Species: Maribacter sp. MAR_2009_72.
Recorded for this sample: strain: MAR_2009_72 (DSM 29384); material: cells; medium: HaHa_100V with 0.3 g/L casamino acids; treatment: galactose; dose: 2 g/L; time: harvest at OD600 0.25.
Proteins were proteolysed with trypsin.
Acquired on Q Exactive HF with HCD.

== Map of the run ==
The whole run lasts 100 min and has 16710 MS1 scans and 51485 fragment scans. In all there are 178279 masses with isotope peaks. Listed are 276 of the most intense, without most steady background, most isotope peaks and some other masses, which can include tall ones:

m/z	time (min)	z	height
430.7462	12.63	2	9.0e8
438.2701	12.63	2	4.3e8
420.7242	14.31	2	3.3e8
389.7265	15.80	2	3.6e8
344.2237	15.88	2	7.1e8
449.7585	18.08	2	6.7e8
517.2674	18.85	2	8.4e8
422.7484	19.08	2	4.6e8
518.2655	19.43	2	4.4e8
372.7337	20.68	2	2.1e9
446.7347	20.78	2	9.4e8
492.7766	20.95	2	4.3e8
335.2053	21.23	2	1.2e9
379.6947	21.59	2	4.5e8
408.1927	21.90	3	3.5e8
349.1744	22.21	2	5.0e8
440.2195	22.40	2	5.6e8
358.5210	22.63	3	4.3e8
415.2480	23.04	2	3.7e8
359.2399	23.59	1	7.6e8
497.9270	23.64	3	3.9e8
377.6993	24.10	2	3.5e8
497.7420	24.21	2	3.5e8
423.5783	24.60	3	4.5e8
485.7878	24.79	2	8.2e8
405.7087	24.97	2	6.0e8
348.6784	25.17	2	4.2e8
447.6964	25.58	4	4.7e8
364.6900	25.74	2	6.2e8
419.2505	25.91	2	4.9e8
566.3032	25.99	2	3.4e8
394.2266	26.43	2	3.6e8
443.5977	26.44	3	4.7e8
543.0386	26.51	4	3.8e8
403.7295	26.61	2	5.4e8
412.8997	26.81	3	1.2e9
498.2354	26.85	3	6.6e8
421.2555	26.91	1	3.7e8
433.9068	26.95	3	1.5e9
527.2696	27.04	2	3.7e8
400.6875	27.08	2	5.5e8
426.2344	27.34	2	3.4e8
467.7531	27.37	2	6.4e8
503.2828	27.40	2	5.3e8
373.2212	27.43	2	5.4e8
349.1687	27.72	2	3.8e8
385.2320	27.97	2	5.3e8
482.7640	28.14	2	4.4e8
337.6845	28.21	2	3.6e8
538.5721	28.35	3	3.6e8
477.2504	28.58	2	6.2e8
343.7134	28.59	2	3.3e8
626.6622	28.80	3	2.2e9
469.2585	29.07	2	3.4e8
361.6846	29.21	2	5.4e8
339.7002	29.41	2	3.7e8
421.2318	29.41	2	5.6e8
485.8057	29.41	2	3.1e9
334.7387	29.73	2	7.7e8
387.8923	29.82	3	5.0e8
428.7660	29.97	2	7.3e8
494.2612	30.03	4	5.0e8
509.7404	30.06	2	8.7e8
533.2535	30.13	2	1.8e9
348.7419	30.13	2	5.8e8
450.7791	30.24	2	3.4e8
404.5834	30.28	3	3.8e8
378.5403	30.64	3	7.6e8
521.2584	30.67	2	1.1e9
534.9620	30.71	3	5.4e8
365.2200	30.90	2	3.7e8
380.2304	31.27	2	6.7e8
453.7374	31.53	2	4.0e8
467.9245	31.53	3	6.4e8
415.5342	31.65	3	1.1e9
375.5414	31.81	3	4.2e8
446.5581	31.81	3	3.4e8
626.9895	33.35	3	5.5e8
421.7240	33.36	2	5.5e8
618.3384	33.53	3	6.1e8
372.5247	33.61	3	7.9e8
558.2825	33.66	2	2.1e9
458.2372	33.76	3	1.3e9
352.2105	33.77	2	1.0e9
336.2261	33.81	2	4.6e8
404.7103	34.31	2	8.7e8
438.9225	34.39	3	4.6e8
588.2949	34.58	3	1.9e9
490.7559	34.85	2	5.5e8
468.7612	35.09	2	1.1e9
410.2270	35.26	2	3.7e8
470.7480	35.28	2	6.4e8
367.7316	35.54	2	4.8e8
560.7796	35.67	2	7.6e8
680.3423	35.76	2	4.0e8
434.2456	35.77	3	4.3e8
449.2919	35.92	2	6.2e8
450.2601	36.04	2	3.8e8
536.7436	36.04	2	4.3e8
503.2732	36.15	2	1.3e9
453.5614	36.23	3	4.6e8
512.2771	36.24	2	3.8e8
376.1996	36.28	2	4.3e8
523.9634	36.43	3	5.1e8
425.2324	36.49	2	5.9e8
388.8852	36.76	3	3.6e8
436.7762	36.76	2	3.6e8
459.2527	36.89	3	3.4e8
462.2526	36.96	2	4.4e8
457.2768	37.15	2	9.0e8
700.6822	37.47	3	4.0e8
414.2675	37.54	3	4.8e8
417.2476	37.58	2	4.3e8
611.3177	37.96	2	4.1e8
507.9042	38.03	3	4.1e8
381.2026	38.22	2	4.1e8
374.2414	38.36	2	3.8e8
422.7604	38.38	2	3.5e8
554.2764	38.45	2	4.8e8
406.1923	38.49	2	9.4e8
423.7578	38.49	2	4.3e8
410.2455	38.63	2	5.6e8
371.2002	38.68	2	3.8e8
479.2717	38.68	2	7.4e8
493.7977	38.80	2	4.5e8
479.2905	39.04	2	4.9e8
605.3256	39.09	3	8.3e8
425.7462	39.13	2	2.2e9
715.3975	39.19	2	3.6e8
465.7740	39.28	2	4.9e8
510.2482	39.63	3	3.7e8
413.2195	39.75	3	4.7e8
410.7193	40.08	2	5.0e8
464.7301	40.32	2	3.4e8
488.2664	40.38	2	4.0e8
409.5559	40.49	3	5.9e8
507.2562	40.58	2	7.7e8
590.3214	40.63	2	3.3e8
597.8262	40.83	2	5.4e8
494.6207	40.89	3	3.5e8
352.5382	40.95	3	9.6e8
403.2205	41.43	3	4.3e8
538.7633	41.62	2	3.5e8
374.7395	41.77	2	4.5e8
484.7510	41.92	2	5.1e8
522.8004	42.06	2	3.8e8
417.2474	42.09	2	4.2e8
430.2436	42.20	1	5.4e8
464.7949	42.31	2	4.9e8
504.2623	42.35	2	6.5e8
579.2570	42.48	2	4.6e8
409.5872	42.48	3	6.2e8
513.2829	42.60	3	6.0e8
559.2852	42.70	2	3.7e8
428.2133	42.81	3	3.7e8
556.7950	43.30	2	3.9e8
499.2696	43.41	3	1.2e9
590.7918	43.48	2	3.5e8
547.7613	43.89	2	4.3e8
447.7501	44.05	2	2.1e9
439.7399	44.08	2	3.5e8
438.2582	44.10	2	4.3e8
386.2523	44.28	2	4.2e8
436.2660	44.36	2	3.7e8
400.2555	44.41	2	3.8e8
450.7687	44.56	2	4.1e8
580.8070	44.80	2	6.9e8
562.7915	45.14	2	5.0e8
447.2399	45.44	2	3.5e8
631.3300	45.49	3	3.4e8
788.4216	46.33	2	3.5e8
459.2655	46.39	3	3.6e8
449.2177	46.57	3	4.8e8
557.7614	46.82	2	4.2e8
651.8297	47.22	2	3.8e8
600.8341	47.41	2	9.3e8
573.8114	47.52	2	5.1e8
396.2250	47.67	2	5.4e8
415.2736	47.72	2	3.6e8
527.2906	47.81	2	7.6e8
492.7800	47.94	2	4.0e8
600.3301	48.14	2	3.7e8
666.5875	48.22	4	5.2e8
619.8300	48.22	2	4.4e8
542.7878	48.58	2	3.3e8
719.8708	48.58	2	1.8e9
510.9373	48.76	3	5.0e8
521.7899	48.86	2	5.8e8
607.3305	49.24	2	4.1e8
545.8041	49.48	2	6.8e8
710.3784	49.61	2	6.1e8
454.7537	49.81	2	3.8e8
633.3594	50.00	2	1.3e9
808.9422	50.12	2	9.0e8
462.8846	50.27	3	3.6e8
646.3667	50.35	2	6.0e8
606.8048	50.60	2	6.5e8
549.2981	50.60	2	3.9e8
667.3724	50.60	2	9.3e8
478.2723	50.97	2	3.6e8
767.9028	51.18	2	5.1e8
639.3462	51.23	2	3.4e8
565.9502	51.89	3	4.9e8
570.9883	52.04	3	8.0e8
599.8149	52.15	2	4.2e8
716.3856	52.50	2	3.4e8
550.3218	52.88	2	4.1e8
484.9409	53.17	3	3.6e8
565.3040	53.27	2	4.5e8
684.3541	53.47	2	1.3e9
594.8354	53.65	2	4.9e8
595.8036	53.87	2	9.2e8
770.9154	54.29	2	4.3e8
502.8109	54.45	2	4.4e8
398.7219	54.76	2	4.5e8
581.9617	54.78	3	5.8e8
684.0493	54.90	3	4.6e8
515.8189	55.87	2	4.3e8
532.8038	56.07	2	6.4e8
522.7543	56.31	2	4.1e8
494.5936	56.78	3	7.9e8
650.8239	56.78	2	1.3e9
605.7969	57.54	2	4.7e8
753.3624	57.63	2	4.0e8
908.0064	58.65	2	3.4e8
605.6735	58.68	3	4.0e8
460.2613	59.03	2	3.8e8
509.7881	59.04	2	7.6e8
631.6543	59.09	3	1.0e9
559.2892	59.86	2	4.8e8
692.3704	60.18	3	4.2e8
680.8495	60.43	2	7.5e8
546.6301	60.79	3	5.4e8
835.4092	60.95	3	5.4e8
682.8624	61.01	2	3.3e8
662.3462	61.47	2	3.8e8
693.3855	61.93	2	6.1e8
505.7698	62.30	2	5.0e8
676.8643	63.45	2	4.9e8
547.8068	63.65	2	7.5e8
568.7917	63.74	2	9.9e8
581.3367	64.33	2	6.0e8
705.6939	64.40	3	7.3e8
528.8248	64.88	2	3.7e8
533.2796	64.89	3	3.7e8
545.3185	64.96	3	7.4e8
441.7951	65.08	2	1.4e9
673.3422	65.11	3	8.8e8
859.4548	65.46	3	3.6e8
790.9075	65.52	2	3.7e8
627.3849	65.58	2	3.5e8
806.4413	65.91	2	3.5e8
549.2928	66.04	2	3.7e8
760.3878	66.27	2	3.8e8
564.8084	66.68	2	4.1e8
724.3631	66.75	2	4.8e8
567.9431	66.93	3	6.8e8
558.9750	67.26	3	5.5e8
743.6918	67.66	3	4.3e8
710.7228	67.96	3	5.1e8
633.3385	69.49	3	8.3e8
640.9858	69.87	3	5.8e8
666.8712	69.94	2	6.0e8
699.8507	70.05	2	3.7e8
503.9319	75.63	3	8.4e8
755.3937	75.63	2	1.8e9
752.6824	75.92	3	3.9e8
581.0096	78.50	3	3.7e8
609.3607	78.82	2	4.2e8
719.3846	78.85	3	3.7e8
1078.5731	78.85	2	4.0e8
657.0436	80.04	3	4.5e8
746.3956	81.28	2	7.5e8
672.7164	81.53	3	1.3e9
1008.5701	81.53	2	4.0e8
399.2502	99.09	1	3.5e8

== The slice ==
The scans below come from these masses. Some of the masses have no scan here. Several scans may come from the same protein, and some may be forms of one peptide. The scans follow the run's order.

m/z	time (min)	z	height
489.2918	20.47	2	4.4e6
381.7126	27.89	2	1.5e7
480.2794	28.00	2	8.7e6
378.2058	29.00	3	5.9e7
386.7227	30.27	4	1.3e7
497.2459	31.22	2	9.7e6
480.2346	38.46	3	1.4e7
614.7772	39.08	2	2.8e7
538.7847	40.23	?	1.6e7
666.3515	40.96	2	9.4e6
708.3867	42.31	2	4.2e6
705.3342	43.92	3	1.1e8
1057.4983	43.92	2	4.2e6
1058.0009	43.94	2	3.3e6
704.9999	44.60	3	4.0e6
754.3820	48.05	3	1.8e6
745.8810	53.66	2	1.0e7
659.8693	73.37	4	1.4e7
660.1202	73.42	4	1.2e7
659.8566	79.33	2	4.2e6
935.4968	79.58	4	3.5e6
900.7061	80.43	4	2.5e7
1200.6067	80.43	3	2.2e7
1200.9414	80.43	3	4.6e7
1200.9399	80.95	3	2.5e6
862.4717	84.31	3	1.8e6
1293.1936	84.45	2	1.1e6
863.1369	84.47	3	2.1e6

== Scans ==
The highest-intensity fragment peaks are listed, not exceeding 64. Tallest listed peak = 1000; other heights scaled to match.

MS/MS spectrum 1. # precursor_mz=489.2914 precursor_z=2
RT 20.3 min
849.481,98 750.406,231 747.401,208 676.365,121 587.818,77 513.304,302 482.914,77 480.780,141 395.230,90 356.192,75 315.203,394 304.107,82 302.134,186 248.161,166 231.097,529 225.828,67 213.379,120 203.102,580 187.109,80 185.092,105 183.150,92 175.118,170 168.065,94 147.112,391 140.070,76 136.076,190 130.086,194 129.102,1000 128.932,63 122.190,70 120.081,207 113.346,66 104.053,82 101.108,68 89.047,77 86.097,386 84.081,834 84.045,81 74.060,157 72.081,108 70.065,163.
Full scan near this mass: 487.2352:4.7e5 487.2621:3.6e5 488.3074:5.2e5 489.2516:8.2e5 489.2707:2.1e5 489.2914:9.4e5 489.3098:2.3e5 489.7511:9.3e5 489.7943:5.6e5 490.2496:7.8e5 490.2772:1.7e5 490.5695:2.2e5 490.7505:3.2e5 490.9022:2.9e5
Top candidate: KVNQLFTK
Confidence: fair
Runners-up: KVNQIFTK, speculative
Source protein: DNA polymerase-3 subunit epsilon (SAMN05192545_1171, A0ABY0U9W6, Maribacter dokdonensis)
Interpreted peaks, assuming the first: [(129.102, "y1-H2O"), (84.081, "immonium K-NH3"), (147.112, "y1"), (86.097, "immonium L/I"), (750.406, "y6"), (120.081, "immonium F"), (130.086, "y1-NH3"), (248.161, "y2"), (74.060, "immonium T"), (480.780, "parent-NH3 2+"), (72.081, "immonium V"), (849.481, "y7"), (395.230, "y3"), (84.045, "immonium Q-NH3"), (356.192, "internal NQL"), (101.108, "a1")]

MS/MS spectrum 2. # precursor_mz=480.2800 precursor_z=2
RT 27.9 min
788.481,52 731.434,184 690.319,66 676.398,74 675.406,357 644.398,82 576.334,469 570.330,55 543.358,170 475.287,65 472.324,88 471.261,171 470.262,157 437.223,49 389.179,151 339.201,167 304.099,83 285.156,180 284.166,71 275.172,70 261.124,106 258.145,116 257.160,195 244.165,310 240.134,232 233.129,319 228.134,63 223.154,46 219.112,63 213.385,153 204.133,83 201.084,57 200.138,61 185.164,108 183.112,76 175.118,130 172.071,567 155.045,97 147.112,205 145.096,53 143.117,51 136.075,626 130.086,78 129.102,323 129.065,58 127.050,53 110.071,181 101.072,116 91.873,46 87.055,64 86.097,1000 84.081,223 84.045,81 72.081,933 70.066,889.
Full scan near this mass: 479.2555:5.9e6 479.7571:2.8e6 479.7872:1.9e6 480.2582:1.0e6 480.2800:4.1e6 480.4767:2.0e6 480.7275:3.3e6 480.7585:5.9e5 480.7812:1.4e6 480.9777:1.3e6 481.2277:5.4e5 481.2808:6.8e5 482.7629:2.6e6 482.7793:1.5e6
Top candidate: GNIVTSIQK
Confidence: firm
Interpreted peaks: [(86.097, "immonium L/I"), (72.081, "immonium V"), (172.071, "b2"), (576.334, "y5"), (675.406, "y6"), (129.102, "y1-H2O"), (84.081, "immonium K-NH3"), (147.112, "y1"), (257.160, "a3"), (285.156, "b3"), (101.072, "immonium Q"), (258.145, "y2-NH3"), (155.045, "b2-NH3"), (84.045, "immonium Q-NH3"), (130.086, "y1-NH3"), (275.172, "y2"), (475.287, "y4"), (87.055, "immonium N"), (228.134, "internal NI"), (200.138, "internal NI-CO"), (788.481, "y7")]

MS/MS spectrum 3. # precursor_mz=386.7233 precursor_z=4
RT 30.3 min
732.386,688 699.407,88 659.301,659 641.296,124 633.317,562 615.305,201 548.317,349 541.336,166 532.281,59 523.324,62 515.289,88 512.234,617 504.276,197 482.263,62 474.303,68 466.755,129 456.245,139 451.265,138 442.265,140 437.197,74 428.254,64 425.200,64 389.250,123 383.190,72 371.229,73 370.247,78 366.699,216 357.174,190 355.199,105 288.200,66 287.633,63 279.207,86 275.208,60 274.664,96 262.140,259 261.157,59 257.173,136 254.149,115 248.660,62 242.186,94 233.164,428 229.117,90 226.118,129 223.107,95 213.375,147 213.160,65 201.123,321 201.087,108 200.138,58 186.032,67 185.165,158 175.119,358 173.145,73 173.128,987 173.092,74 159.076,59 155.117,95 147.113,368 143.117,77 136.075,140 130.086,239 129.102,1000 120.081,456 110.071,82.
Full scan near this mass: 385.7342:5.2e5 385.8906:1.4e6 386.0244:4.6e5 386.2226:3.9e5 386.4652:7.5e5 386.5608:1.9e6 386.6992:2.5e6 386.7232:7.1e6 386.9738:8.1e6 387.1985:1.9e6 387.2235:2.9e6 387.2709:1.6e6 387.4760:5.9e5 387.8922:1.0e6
Top candidate: LKAEVASIVEDNKK
Confidence: firm
Interpreted peaks: [(129.102, "y1-H2O"), (732.386, "y6"), (633.317, "y5"), (147.113, "y1"), (130.086, "y1-NH3"), (366.699, "y6 2+"), (615.305, "y5-H2O"), (504.276, "y4"), (541.336, "b5"), (442.265, "b4"), (466.755, "y8 2+"), (389.250, "y3"), (242.186, "b2"), (699.407, "b7"), (371.229, "internal VASI"), (523.324, "b5-H2O"), (275.208, "y2")]

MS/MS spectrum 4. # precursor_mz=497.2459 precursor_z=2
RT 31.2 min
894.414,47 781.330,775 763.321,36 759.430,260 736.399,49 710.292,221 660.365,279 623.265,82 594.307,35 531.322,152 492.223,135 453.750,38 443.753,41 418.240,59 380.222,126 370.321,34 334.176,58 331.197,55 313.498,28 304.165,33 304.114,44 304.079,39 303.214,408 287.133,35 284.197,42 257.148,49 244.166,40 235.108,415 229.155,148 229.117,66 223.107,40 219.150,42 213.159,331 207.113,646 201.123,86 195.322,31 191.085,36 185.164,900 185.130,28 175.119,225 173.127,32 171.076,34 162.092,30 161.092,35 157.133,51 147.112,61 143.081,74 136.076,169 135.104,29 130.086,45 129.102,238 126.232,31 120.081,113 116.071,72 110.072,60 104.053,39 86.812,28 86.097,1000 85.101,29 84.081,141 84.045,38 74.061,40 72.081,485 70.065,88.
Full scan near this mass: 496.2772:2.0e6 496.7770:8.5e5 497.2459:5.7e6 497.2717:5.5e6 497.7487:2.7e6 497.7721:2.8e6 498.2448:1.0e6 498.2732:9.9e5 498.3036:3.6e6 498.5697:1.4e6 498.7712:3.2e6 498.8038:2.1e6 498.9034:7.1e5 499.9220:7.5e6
Top candidate: VIASMGMER
Confidence: firm
Interpreted peaks: [(86.097, "immonium L/I"), (185.164, "a2"), (781.330, "y7"), (72.081, "immonium V"), (213.159, "b2"), (175.119, "y1"), (710.292, "y6"), (492.223, "y4"), (623.265, "y5"), (894.414, "y8"), (284.197, "b3"), (104.053, "immonium M"), (84.045, "immonium E-H2O"), (763.321, "y7-H2O"), (287.133, "y2-NH3"), (304.165, "y2")]
Probably co-isolated: SFVELDKR (2+, m/z 497.27): b2 235.108, y2 303.214, b3 334.176, y3 418.240, y4 531.322, y5 660.365, y6 759.430

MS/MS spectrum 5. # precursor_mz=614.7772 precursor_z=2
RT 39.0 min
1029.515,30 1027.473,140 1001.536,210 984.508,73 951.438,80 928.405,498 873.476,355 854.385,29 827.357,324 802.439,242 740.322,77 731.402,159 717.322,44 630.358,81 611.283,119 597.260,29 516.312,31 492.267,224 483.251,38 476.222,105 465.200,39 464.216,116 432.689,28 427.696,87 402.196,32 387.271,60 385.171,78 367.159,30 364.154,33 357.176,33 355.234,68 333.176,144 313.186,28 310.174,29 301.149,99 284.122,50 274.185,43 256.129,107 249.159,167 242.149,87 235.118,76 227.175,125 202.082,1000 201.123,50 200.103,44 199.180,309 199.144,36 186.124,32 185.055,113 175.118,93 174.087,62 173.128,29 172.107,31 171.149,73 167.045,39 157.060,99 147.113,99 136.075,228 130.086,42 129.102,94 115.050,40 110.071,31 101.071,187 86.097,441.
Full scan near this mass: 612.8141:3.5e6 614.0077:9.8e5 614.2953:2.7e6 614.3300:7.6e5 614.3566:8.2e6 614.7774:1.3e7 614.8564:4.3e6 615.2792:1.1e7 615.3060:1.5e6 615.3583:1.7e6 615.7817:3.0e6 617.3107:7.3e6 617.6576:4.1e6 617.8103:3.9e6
Top candidate: SNVTSEFMGEK
Confidence: firm
Interpreted peaks: [(202.082, "b2"), (928.405, "y8"), (827.357, "y7"), (333.176, "y3"), (1027.473, "y9"), (611.283, "y5"), (464.216, "y4"), (185.055, "b2-NH3"), (147.113, "y1"), (301.149, "b3"), (129.102, "y1-H2O"), (385.171, "b4-NH3"), (740.322, "y6"), (174.087, "a2"), (284.122, "b3-NH3"), (130.086, "y1-NH3"), (465.200, "internal TSEF"), (402.196, "b4")]
Probably co-isolated: ILQAATNELVR (2+, m/z 614.36): y1 175.118, b2 227.175, y2 274.185, b3 355.234, y3 387.271, y4 516.312, y5 630.358, y6 731.402, y7 802.439, y8 873.476, y9 1001.536

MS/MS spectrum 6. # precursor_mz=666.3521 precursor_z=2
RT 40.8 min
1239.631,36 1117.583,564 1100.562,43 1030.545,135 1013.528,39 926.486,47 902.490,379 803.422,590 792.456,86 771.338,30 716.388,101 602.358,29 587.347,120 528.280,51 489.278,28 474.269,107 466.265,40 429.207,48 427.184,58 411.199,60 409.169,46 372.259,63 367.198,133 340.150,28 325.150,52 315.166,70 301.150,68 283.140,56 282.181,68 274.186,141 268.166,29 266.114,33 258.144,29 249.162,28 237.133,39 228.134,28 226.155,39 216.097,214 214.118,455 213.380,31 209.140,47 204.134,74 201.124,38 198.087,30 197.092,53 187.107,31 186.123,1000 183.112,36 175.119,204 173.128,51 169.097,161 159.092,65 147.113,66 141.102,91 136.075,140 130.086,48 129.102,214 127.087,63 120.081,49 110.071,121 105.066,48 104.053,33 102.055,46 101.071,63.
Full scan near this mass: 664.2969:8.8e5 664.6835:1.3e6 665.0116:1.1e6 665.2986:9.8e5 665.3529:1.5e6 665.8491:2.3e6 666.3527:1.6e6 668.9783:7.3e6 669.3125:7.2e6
Top candidate: NVSQVSELAEVR selected as M+1
Confidence: firm
Interpreted peaks: [(186.123, "a2"), (803.422, "y7"), (1117.583, "y10"), (214.118, "b2"), (902.490, "y8"), (216.097, "internal SQ"), (175.119, "y1"), (169.097, "internal VS-H2O"), (274.186, "y2"), (1030.545, "y9"), (587.347, "y5"), (474.269, "y4"), (716.388, "y6"), (315.166, "internal VSQ"), (301.150, "b3"), (101.071, "immonium Q"), (411.199, "b4-H2O"), (283.140, "b3-H2O"), (197.092, "b2-NH3"), (528.280, "b5"), (429.207, "b4"), (102.055, "immonium E"), (1100.562, "y10-NH3"), (1013.528, "y9-NH3"), (187.107, "internal VS"), (198.087, "internal SQ-H2O"), (228.134, "internal QV")]

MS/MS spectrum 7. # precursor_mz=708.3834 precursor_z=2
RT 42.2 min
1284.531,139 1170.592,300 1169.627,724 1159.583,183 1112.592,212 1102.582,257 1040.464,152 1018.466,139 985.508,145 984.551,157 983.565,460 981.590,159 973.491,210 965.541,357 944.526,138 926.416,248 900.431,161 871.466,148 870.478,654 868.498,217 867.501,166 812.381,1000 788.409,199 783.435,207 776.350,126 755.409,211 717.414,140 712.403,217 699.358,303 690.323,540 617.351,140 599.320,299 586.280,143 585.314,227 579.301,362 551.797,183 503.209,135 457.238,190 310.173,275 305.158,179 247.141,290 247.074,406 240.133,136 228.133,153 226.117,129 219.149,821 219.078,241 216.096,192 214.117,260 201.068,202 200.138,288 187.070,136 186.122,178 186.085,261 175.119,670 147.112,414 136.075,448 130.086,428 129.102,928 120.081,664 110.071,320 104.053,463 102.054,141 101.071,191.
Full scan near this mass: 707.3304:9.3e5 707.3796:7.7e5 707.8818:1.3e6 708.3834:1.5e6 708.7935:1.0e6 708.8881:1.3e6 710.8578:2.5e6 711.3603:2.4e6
Top candidate: FVGELSALHTSVR
Confidence: firm
Interpreted peaks: [(219.149, "a2"), (1169.627, "y11"), (175.119, "y1"), (120.081, "immonium F"), (870.478, "y8"), (983.565, "y9"), (965.541, "y9-H2O"), (110.071, "immonium H"), (599.320, "y5"), (247.141, "b2"), (585.314, "y11 2+"), (712.403, "y6"), (1112.592, "y10"), (783.435, "y7"), (102.054, "immonium E")]

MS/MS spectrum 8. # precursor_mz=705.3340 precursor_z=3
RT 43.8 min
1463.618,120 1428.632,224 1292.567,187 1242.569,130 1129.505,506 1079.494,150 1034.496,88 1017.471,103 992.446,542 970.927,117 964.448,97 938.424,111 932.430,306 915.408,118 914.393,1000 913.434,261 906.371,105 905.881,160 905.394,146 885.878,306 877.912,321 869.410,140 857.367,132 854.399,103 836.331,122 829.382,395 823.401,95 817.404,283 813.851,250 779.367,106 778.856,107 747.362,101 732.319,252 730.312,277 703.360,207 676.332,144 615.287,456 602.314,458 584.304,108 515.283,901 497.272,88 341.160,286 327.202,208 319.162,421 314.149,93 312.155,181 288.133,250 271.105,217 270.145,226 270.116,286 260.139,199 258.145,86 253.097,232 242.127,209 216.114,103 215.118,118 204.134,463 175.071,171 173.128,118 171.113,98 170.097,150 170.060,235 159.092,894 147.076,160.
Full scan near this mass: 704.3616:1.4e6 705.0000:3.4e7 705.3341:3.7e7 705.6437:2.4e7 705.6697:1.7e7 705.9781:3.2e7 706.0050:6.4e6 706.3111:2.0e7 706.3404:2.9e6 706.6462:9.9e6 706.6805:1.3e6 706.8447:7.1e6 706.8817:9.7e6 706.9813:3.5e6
Top candidate: WTAPTKGEYFDNTSPVDGK selected as M+1
Confidence: firm
Interpreted peaks: [(515.283, "y5"), (159.092, "immonium W"), (204.134, "y2"), (602.314, "y6"), (319.162, "y3"), (829.382, "y15 2+"), (877.912, "y16 2+"), (932.430, "y9"), (341.160, "b3-H2O"), (817.404, "y8"), (913.434, "y17 2+"), (288.133, "b2"), (270.145, "internal TAP"), (1428.632, "y13"), (327.202, "internal PTK"), (703.360, "y7"), (260.139, "a2"), (312.155, "internal PVD"), (1079.494, "y10"), (676.332, "internal PTKGEY"), (869.410, "y16-NH3 2+"), (1242.569, "y11"), (915.408, "y9-NH3"), (584.304, "y6-H2O"), (778.856, "y14 2+"), (1017.471, "b9-NH3"), (854.399, "b8-NH3"), (1034.496, "b9"), (497.272, "y5-H2O"), (258.145, "y5 2+")]

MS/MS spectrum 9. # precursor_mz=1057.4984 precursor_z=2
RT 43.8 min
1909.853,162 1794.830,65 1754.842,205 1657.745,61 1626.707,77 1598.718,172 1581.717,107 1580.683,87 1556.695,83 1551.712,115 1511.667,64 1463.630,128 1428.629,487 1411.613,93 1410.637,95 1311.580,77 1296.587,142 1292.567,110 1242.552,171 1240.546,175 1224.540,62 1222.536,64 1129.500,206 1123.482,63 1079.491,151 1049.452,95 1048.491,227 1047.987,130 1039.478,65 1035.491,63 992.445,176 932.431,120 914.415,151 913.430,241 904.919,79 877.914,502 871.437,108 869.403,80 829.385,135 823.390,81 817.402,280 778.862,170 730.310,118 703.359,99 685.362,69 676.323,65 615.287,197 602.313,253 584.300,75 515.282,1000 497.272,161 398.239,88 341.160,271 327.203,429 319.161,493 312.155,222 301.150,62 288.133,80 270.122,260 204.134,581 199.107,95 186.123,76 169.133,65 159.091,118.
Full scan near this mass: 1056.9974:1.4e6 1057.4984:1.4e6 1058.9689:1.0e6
Top candidate: WTAPTKGEYFDNTSPVDGK selected as M+1
Confidence: firm
Interpreted peaks: [(515.282, "y5"), (204.134, "y2"), (877.914, "y16 2+"), (319.161, "y3"), (1428.629, "y13"), (327.203, "internal PTK"), (817.402, "y8"), (341.160, "b3-H2O"), (270.122, "b2-H2O"), (602.313, "y6"), (913.430, "y17 2+"), (1048.491, "parent-NH3 2+"), (312.155, "internal PVD"), (1598.718, "b14"), (1242.552, "y11"), (778.862, "y14 2+"), (1909.853, "b17"), (497.272, "y5-H2O"), (1079.491, "y10"), (914.415, "y9-H2O"), (1296.587, "b11"), (829.385, "y15 2+"), (1047.987, "parent-H2O 2+"), (932.431, "y9"), (159.091, "immonium W"), (871.437, "b8"), (703.359, "y7"), (1410.637, "b12"), (199.107, "internal PT"), (1411.613, "y13-NH3"), (398.239, "internal APTK"), (1580.683, "b14-H2O"), (288.133, "b2"), (869.403, "y16-NH3 2+"), (904.919, "y17-NH3 2+"), (186.123, "y2-H2O"), (584.300, "y6-H2O"), (685.362, "b6"), (1794.830, "b16"), (1511.667, "b13"), (301.150, "y3-H2O"), (1224.540, "y11-H2O")]

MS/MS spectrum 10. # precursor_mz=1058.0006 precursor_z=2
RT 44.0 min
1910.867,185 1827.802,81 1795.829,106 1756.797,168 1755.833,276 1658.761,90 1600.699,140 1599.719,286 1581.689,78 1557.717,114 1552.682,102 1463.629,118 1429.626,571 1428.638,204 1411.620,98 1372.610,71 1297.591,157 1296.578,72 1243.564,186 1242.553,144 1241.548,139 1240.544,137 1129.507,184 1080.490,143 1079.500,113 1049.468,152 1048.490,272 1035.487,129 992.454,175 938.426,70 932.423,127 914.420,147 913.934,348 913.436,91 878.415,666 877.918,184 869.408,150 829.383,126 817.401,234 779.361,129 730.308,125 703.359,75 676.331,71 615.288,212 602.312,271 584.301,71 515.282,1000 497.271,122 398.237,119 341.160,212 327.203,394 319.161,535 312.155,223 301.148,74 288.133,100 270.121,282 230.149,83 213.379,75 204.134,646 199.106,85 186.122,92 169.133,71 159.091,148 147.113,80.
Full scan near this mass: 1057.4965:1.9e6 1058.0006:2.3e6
Top candidate: WTAPTKGEYFDNTSPVDGK selected as M+2
Confidence: firm
Interpreted peaks: [(515.282, "y5"), (878.415, "y16 2+ 13C"), (204.134, "y2"), (319.161, "y3"), (327.203, "internal PTK"), (913.934, "y17 2+ 13C"), (270.121, "b2-H2O"), (1048.490, "parent-NH3 2+"), (602.312, "y6"), (817.401, "y8"), (312.155, "internal PVD"), (341.160, "b3-H2O"), (1428.638, "y13"), (1243.564, "y11 13C"), (877.918, "y16 2+"), (1297.591, "b11 13C"), (869.408, "y16-NH3 2+"), (159.091, "immonium W"), (914.420, "y9-H2O"), (1242.553, "y11"), (932.423, "y9"), (829.383, "y15 2+"), (497.271, "y5-H2O"), (398.237, "internal APTK"), (1079.500, "y10"), (288.133, "b2"), (186.122, "y2-H2O"), (913.436, "y17 2+"), (199.106, "internal PT"), (230.149, "internal TK"), (147.113, "y1"), (1581.689, "b14-NH3"), (703.359, "y7"), (301.148, "y3-H2O"), (1296.578, "b11"), (676.331, "internal PTKGEY"), (584.301, "y6-H2O")]

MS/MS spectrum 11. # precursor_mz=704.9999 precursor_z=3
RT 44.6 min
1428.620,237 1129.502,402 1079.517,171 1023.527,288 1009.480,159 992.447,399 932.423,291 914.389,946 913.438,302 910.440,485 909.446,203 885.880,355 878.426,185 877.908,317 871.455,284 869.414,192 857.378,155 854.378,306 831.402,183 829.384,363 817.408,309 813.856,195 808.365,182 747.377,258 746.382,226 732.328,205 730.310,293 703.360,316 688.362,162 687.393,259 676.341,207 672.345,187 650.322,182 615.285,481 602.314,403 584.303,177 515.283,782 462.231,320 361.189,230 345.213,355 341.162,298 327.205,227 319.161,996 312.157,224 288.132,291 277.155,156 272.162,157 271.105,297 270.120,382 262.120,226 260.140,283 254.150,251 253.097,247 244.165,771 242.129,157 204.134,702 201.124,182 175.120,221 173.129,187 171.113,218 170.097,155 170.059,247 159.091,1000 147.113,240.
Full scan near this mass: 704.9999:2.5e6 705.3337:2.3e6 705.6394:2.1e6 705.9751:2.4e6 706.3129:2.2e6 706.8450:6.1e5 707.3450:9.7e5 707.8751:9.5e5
Top candidate: WTAPTKGEYFDNTSPVDGK
Confidence: firm
Interpreted peaks: [(159.091, "immonium W"), (319.161, "y3"), (515.283, "y5"), (204.134, "y2"), (602.314, "y6"), (270.120, "b2-H2O"), (829.384, "y15 2+"), (877.908, "y16 2+"), (703.360, "y7"), (817.408, "y8"), (913.438, "y17 2+"), (341.162, "b3-H2O"), (932.423, "y9"), (288.132, "b2"), (260.140, "a2"), (147.113, "y1"), (1428.620, "y13"), (327.205, "internal PTK"), (312.157, "internal PVD"), (869.414, "y16-NH3 2+"), (584.303, "y6-H2O"), (1079.517, "y10")]
Probably co-isolated: SSLGGSYGNYHYVDYNYR (3+, m/z 705.64): y1 175.120, y4 615.285, y5 730.310, y7 992.447, y8 1129.502

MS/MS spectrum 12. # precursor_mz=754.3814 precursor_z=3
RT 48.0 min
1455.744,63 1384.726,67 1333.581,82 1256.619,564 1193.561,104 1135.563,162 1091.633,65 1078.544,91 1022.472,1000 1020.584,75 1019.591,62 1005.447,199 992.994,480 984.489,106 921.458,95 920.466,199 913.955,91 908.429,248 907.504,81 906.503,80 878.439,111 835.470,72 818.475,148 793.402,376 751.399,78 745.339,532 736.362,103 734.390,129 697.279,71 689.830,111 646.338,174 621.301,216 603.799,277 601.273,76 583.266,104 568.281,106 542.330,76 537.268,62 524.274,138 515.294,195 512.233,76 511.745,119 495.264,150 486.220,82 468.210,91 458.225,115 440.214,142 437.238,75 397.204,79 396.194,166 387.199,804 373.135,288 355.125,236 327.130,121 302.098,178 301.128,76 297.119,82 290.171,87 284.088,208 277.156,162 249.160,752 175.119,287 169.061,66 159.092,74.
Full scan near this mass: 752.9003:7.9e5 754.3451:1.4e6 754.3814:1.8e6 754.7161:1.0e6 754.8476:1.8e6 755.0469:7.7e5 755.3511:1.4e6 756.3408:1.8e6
Top candidate: YIGTAGGWAKPSTGYTLMSTAK
Confidence: good
Interpreted peaks: [(249.160, "a2"), (1256.619, "y12"), (992.994, "y20 2+"), (277.156, "b2"), (878.439, "y17 2+"), (984.489, "y20-NH3 2+"), (913.955, "y18 2+"), (751.399, "y7"), (301.128, "internal GGW"), (159.092, "immonium W"), (1384.726, "y13"), (1455.744, "y14"), (537.268, "y5")]
Probably co-isolated: EGDAINDFMKPDR (2+, m/z 754.35): y1 175.119, b3 302.098, b4 373.135, y3 387.199, b5 486.220, y4 515.294, y5 646.338, y6 793.402, y7 908.429, y8 1022.472, y9 1135.563

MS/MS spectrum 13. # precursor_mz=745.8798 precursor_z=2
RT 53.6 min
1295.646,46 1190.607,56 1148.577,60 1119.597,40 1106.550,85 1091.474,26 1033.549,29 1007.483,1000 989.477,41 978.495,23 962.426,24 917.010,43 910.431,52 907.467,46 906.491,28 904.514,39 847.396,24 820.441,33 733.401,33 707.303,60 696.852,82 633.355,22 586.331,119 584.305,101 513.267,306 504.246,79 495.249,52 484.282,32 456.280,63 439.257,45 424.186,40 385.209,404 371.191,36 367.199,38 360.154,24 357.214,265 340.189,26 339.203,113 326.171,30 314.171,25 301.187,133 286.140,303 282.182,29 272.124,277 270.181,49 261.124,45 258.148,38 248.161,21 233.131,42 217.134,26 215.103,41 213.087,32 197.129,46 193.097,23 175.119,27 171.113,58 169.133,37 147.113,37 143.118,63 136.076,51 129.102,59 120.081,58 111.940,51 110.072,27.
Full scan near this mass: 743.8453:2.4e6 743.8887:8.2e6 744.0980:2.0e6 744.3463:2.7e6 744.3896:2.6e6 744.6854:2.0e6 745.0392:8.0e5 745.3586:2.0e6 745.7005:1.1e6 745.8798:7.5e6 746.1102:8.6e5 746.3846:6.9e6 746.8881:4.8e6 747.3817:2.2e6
Top candidate: VDGLVPYYAPDGPK
Confidence: firm
Interpreted peaks: [(1007.483, "y9"), (385.209, "b4"), (513.267, "y5"), (286.140, "internal DGL"), (272.124, "b3"), (357.214, "a4"), (301.187, "y3"), (584.305, "y6"), (1106.550, "y10"), (504.246, "y9 2+"), (143.118, "internal GL-CO"), (456.280, "a5"), (707.303, "internal PYYAPD"), (129.102, "y1-H2O"), (171.113, "internal GL"), (910.431, "y8"), (136.076, "immonium Y"), (270.181, "internal GLV"), (261.124, "internal PY"), (989.477, "y9-H2O"), (215.103, "b2"), (424.186, "internal PYY"), (367.199, "b4-H2O"), (147.113, "y1"), (484.282, "b5"), (213.087, "internal PD"), (978.495, "b9")]
Probably co-isolated: VPFDEGTLTGNLTK (2+, m/z 746.39): b2 197.129, y2 248.161, y6 633.355, y9 904.514, y10 1033.549, y11 1148.577, y12 1295.646

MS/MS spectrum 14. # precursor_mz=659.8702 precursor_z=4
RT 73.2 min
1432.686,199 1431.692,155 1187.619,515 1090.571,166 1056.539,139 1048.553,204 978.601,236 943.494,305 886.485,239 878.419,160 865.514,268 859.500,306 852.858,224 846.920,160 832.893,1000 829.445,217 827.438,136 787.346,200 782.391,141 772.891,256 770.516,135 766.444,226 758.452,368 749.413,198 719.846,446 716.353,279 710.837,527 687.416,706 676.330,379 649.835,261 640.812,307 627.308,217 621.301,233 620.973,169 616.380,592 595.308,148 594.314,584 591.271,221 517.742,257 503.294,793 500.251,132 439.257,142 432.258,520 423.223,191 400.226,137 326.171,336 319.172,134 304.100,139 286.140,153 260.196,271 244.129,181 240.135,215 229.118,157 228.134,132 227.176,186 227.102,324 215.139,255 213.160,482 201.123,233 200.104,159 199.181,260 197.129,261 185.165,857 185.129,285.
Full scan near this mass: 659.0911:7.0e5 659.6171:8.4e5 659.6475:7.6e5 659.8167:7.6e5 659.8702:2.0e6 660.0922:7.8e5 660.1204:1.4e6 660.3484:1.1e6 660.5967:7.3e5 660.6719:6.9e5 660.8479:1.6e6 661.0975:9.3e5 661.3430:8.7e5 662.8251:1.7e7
Top candidate: VLAQKPEVLLLDEPFGHIDNFLK selected as M+1
Confidence: firm
Interpreted peaks: [(185.165, "a2"), (503.294, "y4-H2O"), (594.314, "y10 2+"), (1187.619, "y10"), (213.160, "b2"), (326.171, "internal PEV"), (943.494, "y8"), (716.353, "y12 2+"), (260.196, "y2"), (865.514, "b8"), (649.835, "y11-H2O 2+"), (772.891, "y13 2+"), (886.485, "y7"), (978.601, "b9"), (766.444, "b7"), (829.445, "y14 2+"), (1048.553, "y18 2+"), (1432.686, "y12 13C"), (749.413, "y6"), (1090.571, "y9"), (1431.692, "y12"), (439.257, "internal PEVL")]

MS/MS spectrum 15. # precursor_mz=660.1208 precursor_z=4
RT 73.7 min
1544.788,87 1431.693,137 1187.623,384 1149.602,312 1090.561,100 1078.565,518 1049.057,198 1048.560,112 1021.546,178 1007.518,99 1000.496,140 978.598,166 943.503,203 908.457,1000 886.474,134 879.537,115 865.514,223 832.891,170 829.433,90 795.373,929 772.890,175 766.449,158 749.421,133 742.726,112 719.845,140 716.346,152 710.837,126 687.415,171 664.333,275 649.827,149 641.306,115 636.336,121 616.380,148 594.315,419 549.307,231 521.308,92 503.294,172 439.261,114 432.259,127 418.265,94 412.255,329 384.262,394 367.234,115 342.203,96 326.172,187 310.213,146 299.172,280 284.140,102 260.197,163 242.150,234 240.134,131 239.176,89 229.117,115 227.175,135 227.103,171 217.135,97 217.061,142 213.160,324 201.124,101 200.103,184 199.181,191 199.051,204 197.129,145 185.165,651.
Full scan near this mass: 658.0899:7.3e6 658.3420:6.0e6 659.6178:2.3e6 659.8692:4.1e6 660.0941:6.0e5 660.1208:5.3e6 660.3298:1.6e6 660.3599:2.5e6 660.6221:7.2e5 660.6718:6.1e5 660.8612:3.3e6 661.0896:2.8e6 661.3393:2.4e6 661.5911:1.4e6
Top candidate: VLAQKPEVLLLDEPFGHIDNFLK selected as M+2
Confidence: firm
Interpreted peaks: [(185.165, "a2"), (594.315, "y10 2+"), (384.262, "a4"), (1187.623, "y10"), (412.255, "b4"), (213.160, "b2"), (865.514, "b8"), (943.503, "y8"), (1049.057, "y18 2+ 13C"), (326.172, "internal PEV"), (772.890, "y13 2+"), (503.294, "y4-H2O"), (978.598, "b9"), (260.197, "y2"), (766.449, "b7"), (716.346, "y12 2+"), (649.827, "y11-H2O 2+"), (1431.693, "y12"), (886.474, "y7"), (749.421, "y6"), (636.336, "y5"), (1048.560, "y18 2+"), (1090.561, "y9"), (342.203, "internal EVL"), (521.308, "y4"), (829.433, "y14 2+"), (1544.788, "y13")]

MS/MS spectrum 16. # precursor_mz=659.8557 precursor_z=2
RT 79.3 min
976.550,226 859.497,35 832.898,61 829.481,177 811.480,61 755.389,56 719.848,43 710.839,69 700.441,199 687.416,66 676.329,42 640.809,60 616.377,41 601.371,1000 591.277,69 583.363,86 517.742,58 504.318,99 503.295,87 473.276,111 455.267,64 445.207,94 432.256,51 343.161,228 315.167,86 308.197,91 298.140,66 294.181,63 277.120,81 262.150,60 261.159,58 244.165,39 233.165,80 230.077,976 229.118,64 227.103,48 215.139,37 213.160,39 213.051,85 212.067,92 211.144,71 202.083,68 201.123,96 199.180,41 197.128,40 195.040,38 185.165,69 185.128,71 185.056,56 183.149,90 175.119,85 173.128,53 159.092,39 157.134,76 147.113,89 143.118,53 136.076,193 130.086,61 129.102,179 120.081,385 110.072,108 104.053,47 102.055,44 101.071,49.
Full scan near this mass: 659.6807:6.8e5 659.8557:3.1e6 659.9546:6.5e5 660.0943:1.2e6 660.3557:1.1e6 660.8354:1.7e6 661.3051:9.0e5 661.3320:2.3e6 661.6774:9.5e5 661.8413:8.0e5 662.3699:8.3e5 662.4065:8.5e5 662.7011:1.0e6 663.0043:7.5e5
Top candidate: DNLFEVPPLFK
Confidence: firm
Interpreted peaks: [(601.371, "y5"), (230.077, "b2"), (120.081, "immonium F"), (343.161, "b3"), (976.550, "y8"), (700.441, "y6"), (129.102, "y1-H2O"), (829.481, "y7"), (504.318, "y4"), (201.123, "internal EV-CO"), (212.067, "b2-H2O"), (308.197, "internal PPL"), (183.149, "internal PL-CO"), (147.113, "y1"), (315.167, "a3"), (213.051, "b2-NH3"), (277.120, "internal FE"), (233.165, "internal LF-CO"), (211.144, "internal PL"), (202.083, "a2"), (229.118, "internal EV"), (455.267, "internal PPLF"), (294.181, "y2"), (130.086, "y1-NH3"), (261.159, "internal LF"), (102.055, "immonium E"), (197.128, "internal VP")]

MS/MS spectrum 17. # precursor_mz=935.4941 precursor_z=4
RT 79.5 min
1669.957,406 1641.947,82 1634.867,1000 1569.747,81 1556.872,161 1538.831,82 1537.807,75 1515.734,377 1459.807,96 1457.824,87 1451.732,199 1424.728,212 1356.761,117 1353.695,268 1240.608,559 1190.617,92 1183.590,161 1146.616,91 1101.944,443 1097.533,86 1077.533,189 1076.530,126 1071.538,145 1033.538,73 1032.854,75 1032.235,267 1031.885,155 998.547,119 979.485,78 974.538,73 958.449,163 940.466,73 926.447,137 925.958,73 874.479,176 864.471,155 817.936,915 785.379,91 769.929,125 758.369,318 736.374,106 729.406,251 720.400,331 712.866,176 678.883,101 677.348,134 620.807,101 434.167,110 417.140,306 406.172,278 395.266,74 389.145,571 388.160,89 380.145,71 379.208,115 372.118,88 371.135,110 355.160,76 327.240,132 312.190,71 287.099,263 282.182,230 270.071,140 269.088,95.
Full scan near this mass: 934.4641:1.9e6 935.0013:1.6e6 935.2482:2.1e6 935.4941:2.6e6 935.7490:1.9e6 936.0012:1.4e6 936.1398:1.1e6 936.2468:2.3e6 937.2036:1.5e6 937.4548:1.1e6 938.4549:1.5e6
Top candidate: NN[Deamidated]GFPITIVRPSLTYDTVIPIAIGGFDKFNTAQR selected as M+2
Confidence: good
Interpreted peaks: [(1634.867, "y15"), (817.936, "y15 2+"), (1240.608, "y11"), (1101.944, "y30 3+"), (417.140, "b4-NH3"), (406.172, "a4"), (1353.695, "y12"), (287.099, "b3"), (282.182, "internal PIA"), (1424.728, "y13"), (712.866, "y13 2+"), (874.479, "y16 2+"), (1183.590, "y10"), (1031.885, "y28 3+"), (864.471, "y7"), (270.071, "b3-NH3"), (677.348, "y12 2+"), (434.167, "b4"), (736.374, "y6"), (620.807, "y11 2+"), (269.088, "b3-H2O"), (1538.831, "y28-NH3 2+"), (979.485, "y8"), (1537.807, "y14"), (395.266, "internal IPIA"), (974.538, "y18 2+"), (312.190, "internal PIT"), (380.145, "internal TYD")]

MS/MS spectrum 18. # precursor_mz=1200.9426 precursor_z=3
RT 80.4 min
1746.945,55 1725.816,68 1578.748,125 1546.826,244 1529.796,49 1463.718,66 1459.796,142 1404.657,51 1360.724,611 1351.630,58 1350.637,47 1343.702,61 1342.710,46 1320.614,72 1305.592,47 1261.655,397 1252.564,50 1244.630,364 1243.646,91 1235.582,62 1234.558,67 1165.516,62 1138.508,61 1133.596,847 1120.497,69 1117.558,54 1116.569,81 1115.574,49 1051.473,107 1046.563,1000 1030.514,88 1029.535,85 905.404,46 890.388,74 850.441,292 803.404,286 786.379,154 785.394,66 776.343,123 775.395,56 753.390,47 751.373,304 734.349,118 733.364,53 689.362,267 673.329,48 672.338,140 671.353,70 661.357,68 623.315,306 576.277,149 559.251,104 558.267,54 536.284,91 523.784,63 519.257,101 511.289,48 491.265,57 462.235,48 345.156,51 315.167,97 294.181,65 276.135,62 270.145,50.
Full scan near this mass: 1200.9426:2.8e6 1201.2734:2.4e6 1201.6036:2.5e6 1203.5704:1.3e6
Top candidate: NISGFGINPFSTDLDFQSLSVVQSPVVQSNQFK selected as M+1
Confidence: firm
Interpreted peaks: [(1046.563, "y9"), (1133.596, "y10"), (1360.724, "y12"), (1261.655, "y11"), (1244.630, "y11-NH3"), (623.315, "y5"), (751.373, "y6"), (850.441, "y7"), (803.404, "b8"), (689.362, "b7"), (1546.826, "y14"), (786.379, "b8-NH3"), (576.277, "b6"), (1459.796, "y13"), (672.338, "b7-NH3"), (1578.748, "b15"), (734.349, "y6-NH3"), (559.251, "b6-NH3"), (519.257, "b5"), (315.167, "b3"), (536.284, "y4"), (1243.646, "y11-H2O"), (671.353, "b7-H2O"), (1725.816, "b16"), (1463.718, "b14"), (785.394, "b8-H2O"), (294.181, "y2"), (523.784, "y9 2+"), (276.135, "internal FQ"), (1343.702, "y12-NH3"), (1351.630, "b13 13C"), (491.265, "a5"), (1746.945, "y16"), (558.267, "b6-H2O"), (733.364, "y6-H2O"), (1529.796, "y14-NH3"), (511.289, "internal PVVQS"), (1350.637, "b13"), (1342.710, "y12-H2O")]

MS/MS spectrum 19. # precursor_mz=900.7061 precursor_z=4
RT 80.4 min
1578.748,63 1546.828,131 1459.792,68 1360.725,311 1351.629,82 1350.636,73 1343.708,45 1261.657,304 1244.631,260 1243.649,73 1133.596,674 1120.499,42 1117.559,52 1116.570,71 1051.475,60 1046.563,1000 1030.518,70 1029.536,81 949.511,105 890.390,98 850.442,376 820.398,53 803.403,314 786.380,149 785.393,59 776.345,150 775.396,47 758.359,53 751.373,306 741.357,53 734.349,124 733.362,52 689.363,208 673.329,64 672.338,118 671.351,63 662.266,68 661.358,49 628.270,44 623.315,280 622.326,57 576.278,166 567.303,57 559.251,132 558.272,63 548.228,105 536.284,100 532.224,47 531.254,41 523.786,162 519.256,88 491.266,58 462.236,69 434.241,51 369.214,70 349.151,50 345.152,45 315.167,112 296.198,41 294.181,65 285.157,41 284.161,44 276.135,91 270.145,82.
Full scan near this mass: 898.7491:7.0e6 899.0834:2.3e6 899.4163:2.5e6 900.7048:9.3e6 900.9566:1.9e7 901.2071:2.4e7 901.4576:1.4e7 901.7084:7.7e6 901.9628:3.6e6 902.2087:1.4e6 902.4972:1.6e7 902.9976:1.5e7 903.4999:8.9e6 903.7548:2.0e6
Top candidate: NISGFGINPFSTDLDFQSLSVVQSPVVQSNQFK
Confidence: firm
Interpreted peaks: [(1046.563, "y9"), (1133.596, "y10"), (850.442, "y7"), (803.403, "b8"), (1360.725, "y12"), (751.373, "y6"), (1261.657, "y11"), (623.315, "y5"), (1244.631, "y11-NH3"), (689.363, "b7"), (576.278, "b6"), (523.786, "y9 2+"), (786.380, "b8-NH3"), (559.251, "b6-NH3"), (1546.828, "y14"), (734.349, "y6-NH3"), (672.338, "b7-NH3"), (315.167, "b3"), (949.511, "y8"), (536.284, "y4"), (276.135, "internal FQ"), (519.256, "b5"), (1351.629, "b13 13C"), (1029.536, "y9-NH3"), (1243.649, "y11-H2O"), (1350.636, "b13"), (1116.570, "y10-NH3"), (1459.792, "y13"), (294.181, "y2"), (671.351, "b7-H2O"), (1578.748, "b15"), (558.272, "b6-H2O"), (785.393, "b8-H2O"), (622.326, "y11-H2O 2+"), (567.303, "y10 2+"), (733.362, "y6-H2O"), (349.151, "internal SGFG"), (1343.708, "y12-NH3"), (284.161, "internal SPV"), (296.198, "internal PVV"), (285.157, "internal GIN")]

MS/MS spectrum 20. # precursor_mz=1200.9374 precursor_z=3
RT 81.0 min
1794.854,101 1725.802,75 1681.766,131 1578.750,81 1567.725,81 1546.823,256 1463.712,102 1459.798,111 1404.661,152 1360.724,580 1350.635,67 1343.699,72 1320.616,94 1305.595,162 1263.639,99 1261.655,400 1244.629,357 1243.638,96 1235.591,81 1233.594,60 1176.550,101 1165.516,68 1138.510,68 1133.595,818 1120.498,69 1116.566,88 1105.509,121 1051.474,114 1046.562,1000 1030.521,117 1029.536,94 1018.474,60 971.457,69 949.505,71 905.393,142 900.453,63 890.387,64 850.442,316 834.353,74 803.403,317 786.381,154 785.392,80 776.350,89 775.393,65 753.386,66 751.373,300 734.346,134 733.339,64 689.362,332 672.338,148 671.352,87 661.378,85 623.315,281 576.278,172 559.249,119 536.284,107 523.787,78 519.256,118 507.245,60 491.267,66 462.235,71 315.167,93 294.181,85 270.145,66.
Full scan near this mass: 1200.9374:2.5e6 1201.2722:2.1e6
Top candidate: NISGFGINPFSTDLDFQSLSVVQSPVVQSNQFK selected as M+1
Confidence: good
Runners-up: NISGFGINPFSTDLDFQ[Deamidated]SLSVVQSPVVQSNQFK, speculative
Interpreted peaks, assuming the first: [(1046.562, "y9"), (1133.595, "y10"), (1360.724, "y12"), (1261.655, "y11"), (1244.629, "y11-NH3"), (689.362, "b7"), (803.403, "b8"), (850.442, "y7"), (751.373, "y6"), (623.315, "y5"), (1546.823, "y14"), (576.278, "b6"), (786.381, "b8-NH3"), (672.338, "b7-NH3"), (734.346, "y6-NH3"), (559.249, "b6-NH3"), (519.256, "b5"), (1459.798, "y13"), (536.284, "y4"), (1463.712, "b14"), (1243.638, "y11-H2O"), (1029.536, "y9-NH3"), (315.167, "b3"), (671.352, "b7-H2O"), (294.181, "y2"), (1578.750, "b15"), (785.392, "b8-H2O"), (523.787, "y9 2+"), (1725.802, "b16"), (1343.699, "y12-NH3"), (949.505, "y8"), (1350.635, "b13"), (900.453, "b9")]

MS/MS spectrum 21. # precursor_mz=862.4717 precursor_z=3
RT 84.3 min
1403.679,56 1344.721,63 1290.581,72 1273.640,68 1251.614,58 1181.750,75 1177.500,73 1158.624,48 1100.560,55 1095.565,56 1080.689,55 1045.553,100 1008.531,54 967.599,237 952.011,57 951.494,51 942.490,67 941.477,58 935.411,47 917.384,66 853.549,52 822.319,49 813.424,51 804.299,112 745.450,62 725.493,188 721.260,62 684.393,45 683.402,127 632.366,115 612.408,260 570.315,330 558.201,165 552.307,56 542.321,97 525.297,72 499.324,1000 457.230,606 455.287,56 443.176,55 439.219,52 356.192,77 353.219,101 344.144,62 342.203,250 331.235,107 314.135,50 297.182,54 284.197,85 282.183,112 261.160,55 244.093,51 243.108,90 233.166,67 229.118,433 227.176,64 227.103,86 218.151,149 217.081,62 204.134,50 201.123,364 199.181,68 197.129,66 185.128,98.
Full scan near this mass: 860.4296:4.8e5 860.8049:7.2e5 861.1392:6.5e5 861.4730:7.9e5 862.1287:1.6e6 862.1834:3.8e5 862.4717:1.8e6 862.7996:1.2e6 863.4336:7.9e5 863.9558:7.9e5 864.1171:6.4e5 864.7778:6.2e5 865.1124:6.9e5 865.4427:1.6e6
Top candidate: DLLDILPESEDYTINQLIPALAK selected as M+1
Confidence: good
Interpreted peaks: [(499.324, "y5"), (457.230, "b4"), (229.118, "b2"), (201.123, "a2"), (570.315, "b5"), (612.408, "y6"), (342.203, "b3"), (967.599, "y9"), (725.493, "y7"), (218.151, "y2"), (683.402, "b6"), (282.183, "internal IPA"), (331.235, "y3"), (353.219, "internal PALA"), (185.128, "internal AL"), (542.321, "a5"), (243.108, "internal NQ"), (227.103, "internal PE"), (356.192, "internal INQ"), (199.181, "internal LL-CO"), (942.490, "y17-H2O 2+"), (227.176, "internal LL"), (217.081, "internal ES"), (455.287, "internal LLDI"), (552.307, "b5-H2O"), (443.176, "internal PESE"), (1080.689, "y10"), (853.549, "y8"), (439.219, "b4-H2O"), (951.494, "y17 2+"), (314.135, "internal PES")]

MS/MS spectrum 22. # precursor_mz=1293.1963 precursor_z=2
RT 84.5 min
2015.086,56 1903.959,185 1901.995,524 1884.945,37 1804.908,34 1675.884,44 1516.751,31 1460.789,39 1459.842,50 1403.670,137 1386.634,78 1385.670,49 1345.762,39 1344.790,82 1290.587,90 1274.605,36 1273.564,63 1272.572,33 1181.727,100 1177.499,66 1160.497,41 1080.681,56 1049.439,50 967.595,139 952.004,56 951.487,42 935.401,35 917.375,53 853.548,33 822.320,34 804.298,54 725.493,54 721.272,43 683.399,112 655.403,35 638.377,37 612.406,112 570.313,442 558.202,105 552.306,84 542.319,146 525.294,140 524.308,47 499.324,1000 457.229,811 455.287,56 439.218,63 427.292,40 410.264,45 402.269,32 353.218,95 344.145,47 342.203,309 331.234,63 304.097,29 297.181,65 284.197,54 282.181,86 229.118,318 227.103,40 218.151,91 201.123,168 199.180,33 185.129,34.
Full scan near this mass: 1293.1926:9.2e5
Top candidate: DLLDILPESEDYTINQLIPALAK selected as M+1
Confidence: firm
Interpreted peaks: [(499.324, "y5"), (457.229, "b4"), (1901.995, "y17"), (570.313, "b5"), (229.118, "b2"), (342.203, "b3"), (201.123, "a2"), (542.319, "a5"), (967.595, "y9"), (1403.670, "b12"), (612.406, "y6"), (683.399, "b6"), (558.202, "internal PESED"), (1181.727, "y11"), (353.218, "internal PALA"), (218.151, "y2"), (282.181, "internal IPA"), (552.306, "b5-H2O"), (1344.790, "y12"), (439.218, "b4-H2O"), (331.234, "y3"), (2015.086, "y18"), (455.287, "internal LLDI"), (1080.681, "y10"), (725.493, "y7"), (1675.884, "y15"), (721.272, "internal PESEDY"), (951.487, "y17 2+"), (227.103, "internal PE"), (1884.945, "y17-NH3"), (655.403, "a6"), (185.129, "internal AL"), (853.548, "y8"), (402.269, "y4")]

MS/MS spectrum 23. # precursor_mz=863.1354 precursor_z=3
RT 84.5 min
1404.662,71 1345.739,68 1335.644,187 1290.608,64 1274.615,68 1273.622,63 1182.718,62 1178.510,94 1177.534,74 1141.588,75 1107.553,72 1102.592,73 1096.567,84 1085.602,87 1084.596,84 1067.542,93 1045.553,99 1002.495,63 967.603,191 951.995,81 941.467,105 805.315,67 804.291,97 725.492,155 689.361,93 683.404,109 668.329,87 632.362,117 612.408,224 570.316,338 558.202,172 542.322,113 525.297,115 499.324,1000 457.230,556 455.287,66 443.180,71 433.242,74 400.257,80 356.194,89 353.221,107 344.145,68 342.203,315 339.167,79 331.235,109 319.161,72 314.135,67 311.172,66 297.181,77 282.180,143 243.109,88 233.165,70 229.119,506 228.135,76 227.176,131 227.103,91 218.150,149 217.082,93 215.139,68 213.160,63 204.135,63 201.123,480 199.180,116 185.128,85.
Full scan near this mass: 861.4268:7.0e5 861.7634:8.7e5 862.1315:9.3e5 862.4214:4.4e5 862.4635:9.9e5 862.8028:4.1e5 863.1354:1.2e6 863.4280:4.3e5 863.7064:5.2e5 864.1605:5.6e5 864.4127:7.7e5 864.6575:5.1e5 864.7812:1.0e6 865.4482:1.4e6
Top candidate: DLLDILPESEDYTINQLIPALAK selected as M+3
Confidence: firm
Interpreted peaks: [(499.324, "y5"), (457.230, "b4"), (229.119, "b2"), (201.123, "a2"), (570.316, "b5"), (342.203, "b3"), (612.408, "y6"), (967.603, "y9"), (558.202, "internal PESED"), (725.492, "y7"), (218.150, "y2"), (282.180, "internal IPA"), (227.176, "internal LL"), (199.180, "internal LL-CO"), (542.322, "a5"), (683.404, "b6"), (331.235, "y3"), (353.221, "internal PALA"), (217.082, "internal ES"), (227.103, "internal PE"), (356.194, "internal INQ"), (243.109, "internal NQ"), (185.128, "internal AL"), (228.135, "internal IN"), (1107.553, "b10-H2O"), (443.180, "internal PESE"), (215.139, "internal TI"), (314.135, "internal PES"), (455.287, "internal LLDI")]

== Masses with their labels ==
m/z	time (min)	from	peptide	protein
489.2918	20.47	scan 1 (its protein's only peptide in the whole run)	KVNQLFTK (I or L uncertain)	DNA polymerase-3 subunit epsilon (A0ABY0U9W6) (rests on one peptide)
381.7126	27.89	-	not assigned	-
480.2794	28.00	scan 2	GNIVTSIQK	-
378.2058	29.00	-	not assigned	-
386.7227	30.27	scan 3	LKAEVASIVEDNKK	-
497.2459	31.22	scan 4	VIASMGMER	-
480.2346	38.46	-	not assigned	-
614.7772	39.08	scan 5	SNVTSEFMGEK	-
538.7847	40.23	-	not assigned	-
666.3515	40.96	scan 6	NVSQVSELAEVR selected as M+1	-
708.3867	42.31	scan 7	FVGELSALHTSVR	-
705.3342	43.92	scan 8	WTAPTKGEYFDNTSPVDGK selected as M+1	-
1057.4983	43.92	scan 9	WTAPTKGEYFDNTSPVDGK selected as M+1	-
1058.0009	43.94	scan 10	WTAPTKGEYFDNTSPVDGK selected as M+2	-
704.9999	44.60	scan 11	WTAPTKGEYFDNTSPVDGK	-
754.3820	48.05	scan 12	YIGTAGGWAKPSTGYTLMSTAK	-
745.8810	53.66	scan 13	VDGLVPYYAPDGPK	-
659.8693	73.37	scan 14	VLAQKPEVLLLDEPFGHIDNFLK selected as M+1	-
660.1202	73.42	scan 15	VLAQKPEVLLLDEPFGHIDNFLK selected as M+2	-
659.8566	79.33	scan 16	DNLFEVPPLFK	-
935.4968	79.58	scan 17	NN[Deamidated]GFPITIVRPSLTYDTVIPIAIGGFDKFNTAQR selected as M+2	-
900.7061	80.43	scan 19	NISGFGINPFSTDLDFQSLSVVQSPVVQSNQFK	-
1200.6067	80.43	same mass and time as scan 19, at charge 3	NISGFGINPFSTDLDFQSLSVVQSPVVQSNQFK	-
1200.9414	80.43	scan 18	NISGFGINPFSTDLDFQSLSVVQSPVVQSNQFK selected as M+1	-
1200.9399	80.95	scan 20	NISGFGINPFSTDLDFQSLSVVQSPVVQSNQFK selected as M+1	-
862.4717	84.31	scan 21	DLLDILPESEDYTINQLIPALAK selected as M+1	-
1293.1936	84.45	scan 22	DLLDILPESEDYTINQLIPALAK selected as M+1	-
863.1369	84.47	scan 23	DLLDILPESEDYTINQLIPALAK selected as M+3	-